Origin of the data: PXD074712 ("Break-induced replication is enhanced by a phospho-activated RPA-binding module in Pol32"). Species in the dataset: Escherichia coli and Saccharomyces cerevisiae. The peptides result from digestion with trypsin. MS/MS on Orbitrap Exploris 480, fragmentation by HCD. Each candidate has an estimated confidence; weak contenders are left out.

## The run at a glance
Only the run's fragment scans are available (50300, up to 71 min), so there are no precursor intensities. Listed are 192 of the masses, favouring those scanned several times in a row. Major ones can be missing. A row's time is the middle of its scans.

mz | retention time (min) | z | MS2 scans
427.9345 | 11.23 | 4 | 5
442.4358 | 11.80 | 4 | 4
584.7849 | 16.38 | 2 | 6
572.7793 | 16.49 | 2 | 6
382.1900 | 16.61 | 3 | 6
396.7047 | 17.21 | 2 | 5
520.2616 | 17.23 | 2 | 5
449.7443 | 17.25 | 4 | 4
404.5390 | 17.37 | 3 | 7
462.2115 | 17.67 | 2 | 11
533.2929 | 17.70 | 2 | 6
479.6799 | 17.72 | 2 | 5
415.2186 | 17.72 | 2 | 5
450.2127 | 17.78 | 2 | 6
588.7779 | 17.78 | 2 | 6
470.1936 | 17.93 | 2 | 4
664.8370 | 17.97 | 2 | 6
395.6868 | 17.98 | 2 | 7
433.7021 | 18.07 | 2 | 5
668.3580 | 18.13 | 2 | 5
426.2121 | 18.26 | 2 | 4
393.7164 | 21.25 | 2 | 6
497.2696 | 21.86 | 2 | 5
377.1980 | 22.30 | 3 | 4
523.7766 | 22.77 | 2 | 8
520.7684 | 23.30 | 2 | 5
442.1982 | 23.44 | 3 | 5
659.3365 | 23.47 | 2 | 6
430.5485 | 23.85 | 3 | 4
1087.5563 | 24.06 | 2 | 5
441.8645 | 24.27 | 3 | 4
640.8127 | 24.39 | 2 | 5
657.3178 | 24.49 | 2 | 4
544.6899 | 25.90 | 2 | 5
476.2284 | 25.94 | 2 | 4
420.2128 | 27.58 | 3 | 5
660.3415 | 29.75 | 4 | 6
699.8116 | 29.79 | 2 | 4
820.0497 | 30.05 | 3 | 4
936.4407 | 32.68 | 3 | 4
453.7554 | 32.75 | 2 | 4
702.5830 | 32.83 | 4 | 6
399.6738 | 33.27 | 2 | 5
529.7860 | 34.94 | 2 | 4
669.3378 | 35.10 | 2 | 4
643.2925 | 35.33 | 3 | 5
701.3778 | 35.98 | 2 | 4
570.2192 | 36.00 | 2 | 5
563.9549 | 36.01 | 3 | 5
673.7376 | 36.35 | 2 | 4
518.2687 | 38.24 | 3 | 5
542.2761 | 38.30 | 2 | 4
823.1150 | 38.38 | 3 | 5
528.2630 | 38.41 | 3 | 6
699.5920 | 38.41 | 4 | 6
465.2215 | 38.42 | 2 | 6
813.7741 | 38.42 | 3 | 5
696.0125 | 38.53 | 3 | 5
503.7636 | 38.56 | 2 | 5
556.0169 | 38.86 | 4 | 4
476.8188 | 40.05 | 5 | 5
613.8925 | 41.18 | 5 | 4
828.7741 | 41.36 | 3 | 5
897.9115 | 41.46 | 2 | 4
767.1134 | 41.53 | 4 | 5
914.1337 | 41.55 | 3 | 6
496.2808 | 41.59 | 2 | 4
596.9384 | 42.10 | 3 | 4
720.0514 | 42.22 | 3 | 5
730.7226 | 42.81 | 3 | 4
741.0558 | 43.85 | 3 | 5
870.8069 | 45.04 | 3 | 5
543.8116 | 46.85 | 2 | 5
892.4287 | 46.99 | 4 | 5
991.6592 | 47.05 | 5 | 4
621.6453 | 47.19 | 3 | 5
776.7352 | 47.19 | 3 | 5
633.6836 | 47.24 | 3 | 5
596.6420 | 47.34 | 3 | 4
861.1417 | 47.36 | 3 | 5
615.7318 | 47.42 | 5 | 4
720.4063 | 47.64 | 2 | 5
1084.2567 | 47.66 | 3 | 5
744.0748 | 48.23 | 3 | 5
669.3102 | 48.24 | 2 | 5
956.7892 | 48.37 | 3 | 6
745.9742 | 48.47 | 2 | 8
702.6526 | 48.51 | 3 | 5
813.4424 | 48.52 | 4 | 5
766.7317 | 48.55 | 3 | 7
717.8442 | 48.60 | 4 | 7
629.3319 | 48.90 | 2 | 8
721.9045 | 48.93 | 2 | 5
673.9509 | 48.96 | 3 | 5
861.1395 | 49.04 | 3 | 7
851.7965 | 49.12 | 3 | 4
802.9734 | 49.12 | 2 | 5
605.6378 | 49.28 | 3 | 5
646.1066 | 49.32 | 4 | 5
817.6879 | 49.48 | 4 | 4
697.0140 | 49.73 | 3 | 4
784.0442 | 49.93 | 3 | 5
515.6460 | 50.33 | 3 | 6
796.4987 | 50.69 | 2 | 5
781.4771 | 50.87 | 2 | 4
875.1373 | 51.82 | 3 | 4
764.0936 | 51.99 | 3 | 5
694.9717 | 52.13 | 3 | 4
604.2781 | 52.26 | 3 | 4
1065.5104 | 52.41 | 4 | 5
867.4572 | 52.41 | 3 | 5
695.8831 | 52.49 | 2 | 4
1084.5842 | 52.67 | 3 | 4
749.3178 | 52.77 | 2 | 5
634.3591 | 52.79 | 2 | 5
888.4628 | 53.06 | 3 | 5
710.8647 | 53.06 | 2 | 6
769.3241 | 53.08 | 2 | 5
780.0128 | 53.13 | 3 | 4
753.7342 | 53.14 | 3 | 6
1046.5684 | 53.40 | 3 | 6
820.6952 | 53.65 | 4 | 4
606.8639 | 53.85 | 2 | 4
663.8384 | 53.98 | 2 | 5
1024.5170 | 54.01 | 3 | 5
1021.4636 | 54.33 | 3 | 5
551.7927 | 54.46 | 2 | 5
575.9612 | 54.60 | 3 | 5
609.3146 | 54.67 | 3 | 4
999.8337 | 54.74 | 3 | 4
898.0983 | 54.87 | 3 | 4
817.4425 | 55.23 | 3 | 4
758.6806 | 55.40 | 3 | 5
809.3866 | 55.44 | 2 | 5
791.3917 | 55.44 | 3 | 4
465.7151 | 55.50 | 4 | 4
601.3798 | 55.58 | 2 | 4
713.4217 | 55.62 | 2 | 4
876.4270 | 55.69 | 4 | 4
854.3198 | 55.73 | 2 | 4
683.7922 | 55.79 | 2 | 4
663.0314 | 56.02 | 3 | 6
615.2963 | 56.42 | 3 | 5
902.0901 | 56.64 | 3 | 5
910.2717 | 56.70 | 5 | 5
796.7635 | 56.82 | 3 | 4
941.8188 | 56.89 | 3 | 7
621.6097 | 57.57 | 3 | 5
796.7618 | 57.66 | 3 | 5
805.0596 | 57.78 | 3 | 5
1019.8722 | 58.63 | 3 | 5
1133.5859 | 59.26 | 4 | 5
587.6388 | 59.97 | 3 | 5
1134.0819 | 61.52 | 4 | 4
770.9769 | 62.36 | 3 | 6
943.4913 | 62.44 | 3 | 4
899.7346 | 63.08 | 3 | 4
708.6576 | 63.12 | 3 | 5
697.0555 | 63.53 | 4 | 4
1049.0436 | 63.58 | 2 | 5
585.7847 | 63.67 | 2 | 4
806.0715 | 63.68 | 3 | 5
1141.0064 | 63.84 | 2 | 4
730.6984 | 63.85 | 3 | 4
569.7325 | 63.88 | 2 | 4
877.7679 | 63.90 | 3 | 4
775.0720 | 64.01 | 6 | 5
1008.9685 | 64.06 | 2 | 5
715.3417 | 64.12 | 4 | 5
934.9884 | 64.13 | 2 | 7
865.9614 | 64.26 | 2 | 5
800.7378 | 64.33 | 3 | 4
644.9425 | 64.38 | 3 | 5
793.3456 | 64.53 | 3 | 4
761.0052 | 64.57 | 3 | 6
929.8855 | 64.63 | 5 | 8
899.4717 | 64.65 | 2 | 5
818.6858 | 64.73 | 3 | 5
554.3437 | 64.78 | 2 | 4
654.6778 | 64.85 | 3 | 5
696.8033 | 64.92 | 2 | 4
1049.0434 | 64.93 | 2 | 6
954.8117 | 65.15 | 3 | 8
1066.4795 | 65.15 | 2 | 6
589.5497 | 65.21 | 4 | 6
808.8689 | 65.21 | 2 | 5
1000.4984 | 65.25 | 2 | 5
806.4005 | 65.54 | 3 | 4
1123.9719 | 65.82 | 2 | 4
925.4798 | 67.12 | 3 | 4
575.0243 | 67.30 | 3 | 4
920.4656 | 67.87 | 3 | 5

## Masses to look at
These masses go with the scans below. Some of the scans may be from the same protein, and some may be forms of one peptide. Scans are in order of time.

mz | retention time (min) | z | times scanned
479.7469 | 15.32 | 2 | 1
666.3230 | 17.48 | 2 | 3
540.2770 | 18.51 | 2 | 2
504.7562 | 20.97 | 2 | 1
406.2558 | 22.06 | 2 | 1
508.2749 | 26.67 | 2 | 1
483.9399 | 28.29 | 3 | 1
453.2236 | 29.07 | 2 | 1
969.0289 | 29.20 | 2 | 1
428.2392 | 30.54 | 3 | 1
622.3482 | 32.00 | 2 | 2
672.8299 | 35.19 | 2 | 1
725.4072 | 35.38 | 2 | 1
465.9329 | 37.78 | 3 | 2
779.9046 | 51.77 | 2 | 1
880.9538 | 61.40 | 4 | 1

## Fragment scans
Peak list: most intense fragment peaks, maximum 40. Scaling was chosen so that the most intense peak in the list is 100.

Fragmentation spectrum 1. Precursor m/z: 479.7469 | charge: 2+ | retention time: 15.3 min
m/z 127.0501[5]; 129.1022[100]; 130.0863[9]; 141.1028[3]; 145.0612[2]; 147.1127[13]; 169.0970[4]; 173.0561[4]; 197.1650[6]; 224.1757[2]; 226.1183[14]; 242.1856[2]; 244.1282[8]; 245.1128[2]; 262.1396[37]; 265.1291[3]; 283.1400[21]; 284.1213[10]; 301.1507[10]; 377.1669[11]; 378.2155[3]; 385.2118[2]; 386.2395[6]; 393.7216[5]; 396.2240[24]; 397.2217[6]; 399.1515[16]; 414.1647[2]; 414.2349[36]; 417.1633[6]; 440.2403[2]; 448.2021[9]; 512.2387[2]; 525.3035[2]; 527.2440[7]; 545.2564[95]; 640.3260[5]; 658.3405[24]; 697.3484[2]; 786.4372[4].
Peptide: GDKLPADDK - high, 99%
Source protein: Chaperone protein DnaK (dnaK, P0A6Z0)
Peak labels: 147.1127 (y1) | 262.1396 (y2) | 377.1669 (y3) | 448.2021 (y4) | 545.2564 (y5) | 658.3405 (y6) | 786.4372 (y7) | 393.7216 (y7++) | 173.0561 (b2) | 301.1507 (b3) | 414.2349 (b4) | 697.3484 (b7) | 129.1022 (y1-H2O) | 130.0863 (y1-NH3) | 244.1282 (y2-H2O) | 245.1128 (y2-NH3) | 527.2440 (y5-H2O) | 640.3260 (y6-H2O) | 385.2118 (y7-NH3++) | 283.1400 (b3-H2O) | 284.1213 (b3-NH3) | 396.2240 (b4-H2O) | 145.0612 (a2) | 386.2395 (a4) | 141.1028 (internal-PA-CO) | 169.0970 (internal-PA) | 242.1856 (internal-KL) | 399.1515 (internal-PADD)

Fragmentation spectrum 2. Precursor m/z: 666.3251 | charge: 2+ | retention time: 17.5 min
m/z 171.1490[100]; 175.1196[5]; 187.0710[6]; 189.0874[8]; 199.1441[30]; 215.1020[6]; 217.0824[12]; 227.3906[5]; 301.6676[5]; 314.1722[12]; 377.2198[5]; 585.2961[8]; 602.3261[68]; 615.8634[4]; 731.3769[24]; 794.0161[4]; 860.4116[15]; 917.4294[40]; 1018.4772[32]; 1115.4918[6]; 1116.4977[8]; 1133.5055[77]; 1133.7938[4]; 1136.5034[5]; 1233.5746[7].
Peptide: VVDTGEEPQTTR - high, 99%
Source protein: Endonuclease 8 (nei, P50465)
Peak labels: 175.1196 (y1) | 377.2198 (y3) | 602.3261 (y5) | 731.3769 (y6) | 860.4116 (y7) | 917.4294 (y8) | 1018.4772 (y9) | 1133.5055 (y10) | 199.1441 (b2) | 314.1722 (b3) | 585.2961 (y5-NH3) | 1115.4918 (y10-H2O) | 1116.4977 (y10-NH3) | 171.1490 (a2) | 187.0710 (internal-GE) | 189.0874 (internal-DT-CO) | 215.1020 (internal-VD) | 217.0824 (internal-DT)

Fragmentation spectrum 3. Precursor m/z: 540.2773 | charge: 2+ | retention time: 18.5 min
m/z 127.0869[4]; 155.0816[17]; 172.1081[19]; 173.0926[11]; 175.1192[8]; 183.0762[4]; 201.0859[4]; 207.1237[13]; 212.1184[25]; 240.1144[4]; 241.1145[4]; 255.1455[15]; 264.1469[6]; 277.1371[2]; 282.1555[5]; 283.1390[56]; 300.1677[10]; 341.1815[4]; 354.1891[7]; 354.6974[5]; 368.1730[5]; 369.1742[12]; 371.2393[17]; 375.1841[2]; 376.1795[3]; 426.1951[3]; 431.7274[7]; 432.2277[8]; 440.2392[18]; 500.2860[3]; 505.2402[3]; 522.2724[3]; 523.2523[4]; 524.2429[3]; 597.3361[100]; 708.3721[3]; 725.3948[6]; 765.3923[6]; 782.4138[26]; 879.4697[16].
Peptide: EAPGQPEPVR - high, 99%
Source protein: LPS-assembly protein LptD (lptD, Q8XA13)
Peak labels: 175.1192 (y1) | 371.2393 (y3) | 500.2860 (y4) | 597.3361 (y5) | 725.3948 (y6) | 782.4138 (y7) | 879.4697 (y8) | 440.2392 (y8++) | 201.0859 (b2) | 708.3721 (y6-NH3) | 765.3923 (y7-NH3) | 431.7274 (y8-NH3++) | 183.0762 (b2-H2O) | 173.0926 (a2) | 127.0869 (internal-PG-CO) | 155.0816 (internal-PG) | 283.1390 (internal-PGQ)

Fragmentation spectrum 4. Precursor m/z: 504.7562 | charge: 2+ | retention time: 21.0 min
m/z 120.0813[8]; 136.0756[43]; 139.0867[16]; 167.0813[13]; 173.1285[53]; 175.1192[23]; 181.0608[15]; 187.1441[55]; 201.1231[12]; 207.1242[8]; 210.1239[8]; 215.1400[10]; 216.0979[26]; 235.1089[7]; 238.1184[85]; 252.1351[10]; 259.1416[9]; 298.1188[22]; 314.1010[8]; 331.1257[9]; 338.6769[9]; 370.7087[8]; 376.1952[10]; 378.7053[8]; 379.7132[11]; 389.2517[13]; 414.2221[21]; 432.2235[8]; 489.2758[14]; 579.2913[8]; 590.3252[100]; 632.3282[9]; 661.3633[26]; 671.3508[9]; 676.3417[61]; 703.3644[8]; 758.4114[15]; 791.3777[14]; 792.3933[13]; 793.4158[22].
Peptide: AAYAVVDDGK - low, 60%
Source protein: NADP-dependent malic enzyme (maeB, P76558), if the peptide is right
Peak labels: 632.3282 (y6) | 703.3644 (y7) | 136.0756 (Y immonium)

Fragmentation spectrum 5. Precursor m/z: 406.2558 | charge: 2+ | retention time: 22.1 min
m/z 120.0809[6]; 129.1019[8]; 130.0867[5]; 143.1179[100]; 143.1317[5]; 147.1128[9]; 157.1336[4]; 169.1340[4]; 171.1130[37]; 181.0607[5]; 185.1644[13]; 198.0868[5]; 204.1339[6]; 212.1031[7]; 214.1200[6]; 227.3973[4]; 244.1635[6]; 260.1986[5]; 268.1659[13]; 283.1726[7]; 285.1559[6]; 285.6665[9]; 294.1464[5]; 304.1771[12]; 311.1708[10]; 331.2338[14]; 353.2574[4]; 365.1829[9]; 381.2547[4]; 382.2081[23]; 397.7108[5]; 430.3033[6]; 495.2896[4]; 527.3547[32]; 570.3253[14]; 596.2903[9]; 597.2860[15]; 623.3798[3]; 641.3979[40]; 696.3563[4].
Peptide: AVNPVAIK - high, 99%
Source protein: Elongation factor 3A (YEF3, P16521, Saccharomyces cerevisiae)
Peak labels: 147.1128 (y1) | 260.1986 (y2) | 331.2338 (y3) | 430.3033 (y4) | 527.3547 (y5) | 641.3979 (y6) | 171.1130 (b2) | 285.1559 (b3) | 382.2081 (b4) | 129.1019 (y1-H2O) | 130.0867 (y1-NH3) | 365.1829 (b4-NH3) | 143.1179 (a2) | 212.1031 (internal-NP) | 214.1200 (internal-VN) | 268.1659 (internal-PVA) | 311.1708 (internal-VNP)

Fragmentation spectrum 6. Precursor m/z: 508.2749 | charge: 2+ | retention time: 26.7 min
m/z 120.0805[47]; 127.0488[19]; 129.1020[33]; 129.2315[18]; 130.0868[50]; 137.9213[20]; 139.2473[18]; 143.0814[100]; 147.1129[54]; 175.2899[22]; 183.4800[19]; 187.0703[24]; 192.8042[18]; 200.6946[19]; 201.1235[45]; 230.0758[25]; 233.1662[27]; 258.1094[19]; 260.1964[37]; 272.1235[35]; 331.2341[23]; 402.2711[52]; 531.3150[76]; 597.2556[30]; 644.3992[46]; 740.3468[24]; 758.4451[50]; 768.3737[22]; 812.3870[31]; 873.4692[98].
Peptide: AADNLEAAIK - high, 99%
Source protein: Endonuclease 8 (nei, P50465)
Peak labels: 147.1129 (y1) | 260.1964 (y2) | 331.2341 (y3) | 402.2711 (y4) | 531.3150 (y5) | 644.3992 (y6) | 758.4451 (y7) | 873.4692 (y8) | 143.0814 (b2) | 258.1094 (b3) | 129.1020 (y1-H2O) | 130.0868 (y1-NH3) | 597.2556 (b6-NH3) | 187.0703 (internal-AD) | 230.0758 (internal-DN) | 272.1235 (internal-EAA)

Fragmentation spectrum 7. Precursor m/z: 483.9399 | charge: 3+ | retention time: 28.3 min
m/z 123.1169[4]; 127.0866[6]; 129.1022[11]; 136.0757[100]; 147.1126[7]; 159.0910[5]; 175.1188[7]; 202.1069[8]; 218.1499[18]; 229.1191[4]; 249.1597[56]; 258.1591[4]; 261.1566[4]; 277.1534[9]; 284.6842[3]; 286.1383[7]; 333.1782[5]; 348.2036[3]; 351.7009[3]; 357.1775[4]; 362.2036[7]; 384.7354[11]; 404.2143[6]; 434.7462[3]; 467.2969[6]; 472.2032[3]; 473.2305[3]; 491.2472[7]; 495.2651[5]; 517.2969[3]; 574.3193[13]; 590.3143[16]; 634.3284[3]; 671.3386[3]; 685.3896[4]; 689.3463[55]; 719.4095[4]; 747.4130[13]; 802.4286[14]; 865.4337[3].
Peptide: LPHLTNAIVETNK - high, 99%
Source protein: Elongation factor 3A (YEF3, P16521, Saccharomyces cerevisiae)
Peak labels: 147.1126 (y1) | 261.1566 (y2) | 362.2036 (y3) | 491.2472 (y4) | 590.3143 (y5) | 495.2651 (y9++) | 348.2036 (b3) | 747.4130 (b7) | 129.1022 (y1-H2O) | 473.2305 (y4-H2O) | 685.3896 (y6-H2O)

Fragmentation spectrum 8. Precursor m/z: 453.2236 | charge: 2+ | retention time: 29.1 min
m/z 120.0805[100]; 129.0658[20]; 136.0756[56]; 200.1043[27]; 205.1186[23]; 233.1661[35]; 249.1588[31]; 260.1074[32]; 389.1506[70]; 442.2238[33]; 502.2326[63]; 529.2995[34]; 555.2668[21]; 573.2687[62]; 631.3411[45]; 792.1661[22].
Peptide: MQELAQVS - high, 99%
Source protein: Chaperone protein DnaK (dnaK, P0A6Z0)
Peak labels: 205.1186 (y2) | 260.1074 (b2) | 389.1506 (b3) | 502.2326 (b4) | 573.2687 (b5) | 555.2668 (b5-H2O) | 200.1043 (internal-AQ)

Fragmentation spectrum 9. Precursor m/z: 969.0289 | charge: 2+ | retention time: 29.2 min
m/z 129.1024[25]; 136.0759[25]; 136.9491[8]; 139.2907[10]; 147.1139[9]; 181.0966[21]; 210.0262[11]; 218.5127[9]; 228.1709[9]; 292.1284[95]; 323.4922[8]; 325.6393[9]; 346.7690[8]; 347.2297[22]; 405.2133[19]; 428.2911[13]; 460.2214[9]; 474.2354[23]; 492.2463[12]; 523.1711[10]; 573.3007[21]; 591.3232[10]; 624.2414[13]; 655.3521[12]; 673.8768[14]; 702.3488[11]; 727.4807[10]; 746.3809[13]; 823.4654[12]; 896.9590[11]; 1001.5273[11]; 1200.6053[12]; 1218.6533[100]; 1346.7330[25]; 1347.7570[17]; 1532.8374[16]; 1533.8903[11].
Peptide: YQISVKPQGYQQAVTVK - high, 99%
Source protein: Outer membrane protein assembly factor BamC (bamC, P0A903)
Peak labels: 147.1139 (y1) | 347.2297 (y3) | 1218.6533 (y11) | 1346.7330 (y12) | 673.8768 (y12++) | 1532.8374 (y14) | 823.4654 (y15++) | 292.1284 (b2) | 405.2133 (b3) | 492.2463 (b4) | 591.3232 (b5) | 1001.5273 (b9) | 746.3809 (b13++) | 129.1024 (y1-H2O) | 228.1709 (y2-H2O) | 428.2911 (y4-H2O) | 474.2354 (b4-H2O) | 573.3007 (b5-H2O) | 702.3488 (b12-NH3++) | 136.0759 (Y immonium)

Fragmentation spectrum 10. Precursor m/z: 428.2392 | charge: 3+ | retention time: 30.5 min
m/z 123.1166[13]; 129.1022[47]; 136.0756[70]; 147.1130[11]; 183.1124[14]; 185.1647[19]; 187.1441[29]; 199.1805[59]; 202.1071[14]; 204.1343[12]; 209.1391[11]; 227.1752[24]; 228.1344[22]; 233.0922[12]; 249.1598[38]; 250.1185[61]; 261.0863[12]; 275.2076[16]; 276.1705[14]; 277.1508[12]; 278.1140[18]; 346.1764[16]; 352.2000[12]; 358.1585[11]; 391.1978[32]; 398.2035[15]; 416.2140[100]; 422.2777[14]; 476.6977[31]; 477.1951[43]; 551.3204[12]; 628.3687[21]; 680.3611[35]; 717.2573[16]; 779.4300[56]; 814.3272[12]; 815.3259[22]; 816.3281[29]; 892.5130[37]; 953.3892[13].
Peptide: INYLVEEFKK - high, 99%
Source protein: Chaperone protein DnaK (dnaK, P0A6Z0)
Peak labels: 147.1130 (y1) | 275.2076 (y2) | 422.2777 (y3) | 551.3204 (y4) | 680.3611 (y5) | 779.4300 (y6) | 892.5130 (y7) | 228.1344 (b2) | 391.1978 (b3) | 129.1022 (y1-H2O) | 358.1585 (internal-VEE) | 136.0756 (Y immonium)

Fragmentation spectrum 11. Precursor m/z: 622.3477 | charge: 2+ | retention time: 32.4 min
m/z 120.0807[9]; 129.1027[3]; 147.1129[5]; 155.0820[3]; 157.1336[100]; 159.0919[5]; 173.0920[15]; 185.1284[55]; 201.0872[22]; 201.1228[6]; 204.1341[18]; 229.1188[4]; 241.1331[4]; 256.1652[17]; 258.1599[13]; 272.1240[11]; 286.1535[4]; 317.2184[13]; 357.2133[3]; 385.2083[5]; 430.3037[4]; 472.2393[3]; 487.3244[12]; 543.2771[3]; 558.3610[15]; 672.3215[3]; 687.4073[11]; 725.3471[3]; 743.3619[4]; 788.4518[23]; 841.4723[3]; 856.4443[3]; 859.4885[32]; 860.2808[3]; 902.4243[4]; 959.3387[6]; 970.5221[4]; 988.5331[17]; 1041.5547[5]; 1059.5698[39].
Peptide: AIAEATEAGLLGK - high, 99%
Source protein: NADH-quinone oxidoreductase subunit F (nuoF, P31979)
Peak labels: 147.1129 (y1) | 204.1341 (y2) | 317.2184 (y3) | 430.3037 (y4) | 487.3244 (y5) | 558.3610 (y6) | 687.4073 (y7) | 788.4518 (y8) | 859.4885 (y9) | 988.5331 (y10) | 1059.5698 (y11) | 185.1284 (b2) | 256.1652 (b3) | 385.2083 (b4) | 129.1027 (y1-H2O) | 841.4723 (y9-H2O) | 970.5221 (y10-H2O) | 1041.5547 (y11-H2O) | 157.1336 (a2) | 357.2133 (a4) | 155.0820 (internal-AT-H2O) | 173.0920 (internal-AT) | 201.0872 (internal-AE) | 272.1240 (internal-AEA)

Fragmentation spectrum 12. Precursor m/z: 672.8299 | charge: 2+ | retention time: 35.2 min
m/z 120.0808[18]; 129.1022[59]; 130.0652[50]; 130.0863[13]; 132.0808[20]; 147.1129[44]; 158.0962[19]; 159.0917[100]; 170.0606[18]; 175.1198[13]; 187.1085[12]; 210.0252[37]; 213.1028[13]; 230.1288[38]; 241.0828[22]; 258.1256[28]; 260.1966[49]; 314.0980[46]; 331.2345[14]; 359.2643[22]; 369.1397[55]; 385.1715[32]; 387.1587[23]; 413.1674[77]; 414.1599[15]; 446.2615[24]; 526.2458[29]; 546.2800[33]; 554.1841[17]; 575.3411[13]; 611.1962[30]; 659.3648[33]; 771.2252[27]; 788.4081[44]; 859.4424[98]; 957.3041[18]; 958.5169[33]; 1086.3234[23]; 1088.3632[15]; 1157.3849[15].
Peptide: EEQVAEIWNAR - high, 99%
Source protein: LPS-assembly protein LptD (lptD, Q8XA13)
Peak labels: 175.1198 (y1) | 546.2800 (y4) | 659.3648 (y5) | 788.4081 (y6) | 859.4424 (y7) | 958.5169 (y8) | 241.0828 (b2-H2O) | 369.1397 (b3-H2O) | 159.0917 (W immonium)

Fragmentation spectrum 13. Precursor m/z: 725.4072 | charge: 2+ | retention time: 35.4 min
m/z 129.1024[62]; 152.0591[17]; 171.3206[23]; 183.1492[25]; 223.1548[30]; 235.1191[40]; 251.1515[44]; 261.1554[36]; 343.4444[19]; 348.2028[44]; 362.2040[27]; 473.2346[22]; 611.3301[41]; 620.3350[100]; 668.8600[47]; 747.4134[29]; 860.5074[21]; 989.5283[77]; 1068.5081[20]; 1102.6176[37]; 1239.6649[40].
The same neutral mass as scan 7, at another charge, but 7 min later. Shared peaks include that scan's b3, b7, y2 and y3.
Peptide: LPHLTNAIVETNK - high, 99%
Source protein: Elongation factor 3A (YEF3, P16521, Saccharomyces cerevisiae)
Peak labels: 261.1554 (y2) | 362.2040 (y3) | 989.5283 (y9) | 1102.6176 (y10) | 1239.6649 (y11) | 620.3350 (y11++) | 668.8600 (y12++) | 348.2028 (b3) | 747.4134 (b7) | 860.5074 (b8) | 129.1024 (y1-H2O) | 473.2346 (y4-H2O) | 611.3301 (y11-H2O++) | 183.1492 (a2) | 223.1548 (internal-HL-CO) | 235.1191 (internal-PH) | 251.1515 (internal-HL)

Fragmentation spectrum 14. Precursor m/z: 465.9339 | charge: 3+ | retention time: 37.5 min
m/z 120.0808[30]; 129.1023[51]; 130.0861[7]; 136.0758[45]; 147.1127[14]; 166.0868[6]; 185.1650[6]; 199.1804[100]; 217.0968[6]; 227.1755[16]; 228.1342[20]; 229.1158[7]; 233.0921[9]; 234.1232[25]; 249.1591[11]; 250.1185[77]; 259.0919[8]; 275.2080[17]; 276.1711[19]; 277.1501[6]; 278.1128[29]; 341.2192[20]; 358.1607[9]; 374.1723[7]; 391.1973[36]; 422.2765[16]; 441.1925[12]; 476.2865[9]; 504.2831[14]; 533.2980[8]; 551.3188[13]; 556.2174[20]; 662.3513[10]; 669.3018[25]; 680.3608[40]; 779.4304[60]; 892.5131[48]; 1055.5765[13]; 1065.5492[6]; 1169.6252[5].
Against scan 10, this peptide measures about 113.08 Da heavier. The peaks in common include scan 10's y1, y2, y3, y4, y5, y6 and y7. Shifted by that mass: that scan's b2 to 341.2192 (b3 here), b3 to 504.2831 (b4 here).
Peptide: LINYLVEEFKK - high, 99%
Source protein: Chaperone protein DnaK (dnaK, P0A6Z0)
Peak labels: 147.1127 (y1) | 275.2080 (y2) | 422.2765 (y3) | 551.3188 (y4) | 680.3608 (y5) | 779.4304 (y6) | 892.5131 (y7) | 1055.5765 (y8) | 1169.6252 (y9) | 227.1755 (b2) | 341.2192 (b3) | 504.2831 (b4) | 129.1023 (y1-H2O) | 130.0861 (y1-NH3) | 662.3513 (y5-H2O) | 199.1804 (a2) | 476.2865 (a4) | 228.1342 (internal-IN) | 250.1185 (internal-NY-CO) | 259.0919 (internal-EE) | 276.1711 (internal-FK) | 278.1128 (internal-NY) | 358.1607 (internal-VEE) | 391.1973 (internal-INY) | 120.0808 (F immonium) | 136.0758 (Y immonium)

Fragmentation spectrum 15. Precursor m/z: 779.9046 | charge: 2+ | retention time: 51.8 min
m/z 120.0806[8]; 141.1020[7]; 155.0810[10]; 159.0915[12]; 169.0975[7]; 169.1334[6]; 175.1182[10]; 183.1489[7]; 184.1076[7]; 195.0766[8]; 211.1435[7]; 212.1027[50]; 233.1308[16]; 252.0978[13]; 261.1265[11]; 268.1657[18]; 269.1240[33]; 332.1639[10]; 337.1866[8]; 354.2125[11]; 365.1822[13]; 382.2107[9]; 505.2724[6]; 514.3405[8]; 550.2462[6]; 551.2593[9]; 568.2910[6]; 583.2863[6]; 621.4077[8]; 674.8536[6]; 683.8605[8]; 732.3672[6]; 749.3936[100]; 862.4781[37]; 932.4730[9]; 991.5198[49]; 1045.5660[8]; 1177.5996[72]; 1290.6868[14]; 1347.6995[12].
Peptide: NPGLWELPFGTTAR - high, 99%
Source protein: NADH-quinone oxidoreductase subunit F (nuoF, P31979)
Peak labels: 175.1182 (y1) | 505.2724 (y5) | 749.3936 (y7) | 862.4781 (y8) | 991.5198 (y9) | 1177.5996 (y10) | 1290.6868 (y11) | 1347.6995 (y12) | 212.1027 (b2) | 269.1240 (b3) | 382.2107 (b4) | 568.2910 (b5) | 732.3672 (y7-NH3) | 195.0766 (b2-NH3) | 252.0978 (b3-NH3) | 365.1822 (b4-NH3) | 551.2593 (b5-NH3) | 184.1076 (a2) | 354.2125 (a4) | 155.0810 (internal-PG) | 183.1489 (internal-LP-CO) | 211.1435 (internal-LP) | 268.1657 (internal-PGL) | 583.2863 (internal-PGLWE) | 120.0806 (F immonium) | 159.0915 (W immonium)

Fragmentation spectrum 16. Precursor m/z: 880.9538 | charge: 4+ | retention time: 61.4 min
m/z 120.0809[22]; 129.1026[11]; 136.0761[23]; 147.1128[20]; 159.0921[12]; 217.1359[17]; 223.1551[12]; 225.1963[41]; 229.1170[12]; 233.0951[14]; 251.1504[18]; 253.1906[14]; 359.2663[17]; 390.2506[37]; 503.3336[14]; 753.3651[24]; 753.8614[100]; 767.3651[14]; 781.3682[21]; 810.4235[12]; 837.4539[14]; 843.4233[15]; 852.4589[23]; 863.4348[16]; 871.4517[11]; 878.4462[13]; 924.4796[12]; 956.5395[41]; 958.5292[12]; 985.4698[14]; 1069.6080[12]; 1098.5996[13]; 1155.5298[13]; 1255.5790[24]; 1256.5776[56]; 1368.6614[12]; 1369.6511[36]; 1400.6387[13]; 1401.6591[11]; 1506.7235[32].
Peptide: unknown

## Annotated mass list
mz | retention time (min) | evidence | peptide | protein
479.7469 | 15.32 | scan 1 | GDKLPADDK | dnaK
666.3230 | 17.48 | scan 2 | VVDTGEEPQTTR | nei
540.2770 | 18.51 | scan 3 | EAPGQPEPVR | lptD
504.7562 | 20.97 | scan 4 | AAYAVVDDGK (uncertain) | maeB, if the peptide is right
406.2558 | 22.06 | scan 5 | AVNPVAIK | YEF3
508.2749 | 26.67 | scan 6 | AADNLEAAIK | nei
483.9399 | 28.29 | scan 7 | LPHLTNAIVETNK | YEF3
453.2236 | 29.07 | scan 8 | MQELAQVS | dnaK
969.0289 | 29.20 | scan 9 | YQISVKPQGYQQAVTVK | bamC
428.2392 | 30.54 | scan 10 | INYLVEEFKK | dnaK
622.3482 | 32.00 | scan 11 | AIAEATEAGLLGK | nuoF
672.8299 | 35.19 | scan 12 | EEQVAEIWNAR | lptD
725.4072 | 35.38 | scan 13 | LPHLTNAIVETNK | YEF3
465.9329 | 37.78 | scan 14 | LINYLVEEFKK | dnaK
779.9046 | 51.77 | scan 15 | NPGLWELPFGTTAR | nuoF
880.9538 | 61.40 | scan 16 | no label | -

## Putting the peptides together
- Scans 1, 8, 10 and 14: 4 peptides of Chaperone protein DnaK (dnaK, P0A6Z0). These scans cover residues 236-246, 554-562 and 588-595 of its 638 residues.
- Scans 2 and 6: 2 peptides of Endonuclease 8 (nei, P50465). These scans cover residues 10-19 and 77-88 of its 263 residues.
- Scans 3 and 12: 2 peptides of LPS-assembly protein LptD (lptD, Q8XA13). These scans cover residues 93-102 and 192-202 of its 784 residues.
- Scans 5, 7 and 13: 2 peptides of Elongation factor 3A (YEF3, P16521, Saccharomyces cerevisiae). These scans cover residues 120-127 and 130-142 of its 1044 residues.
- Scans 11 and 15: 2 peptides of NADH-quinone oxidoreductase subunit F (nuoF, P31979). These scans cover residues 146-158 and 258-271 of its 445 residues.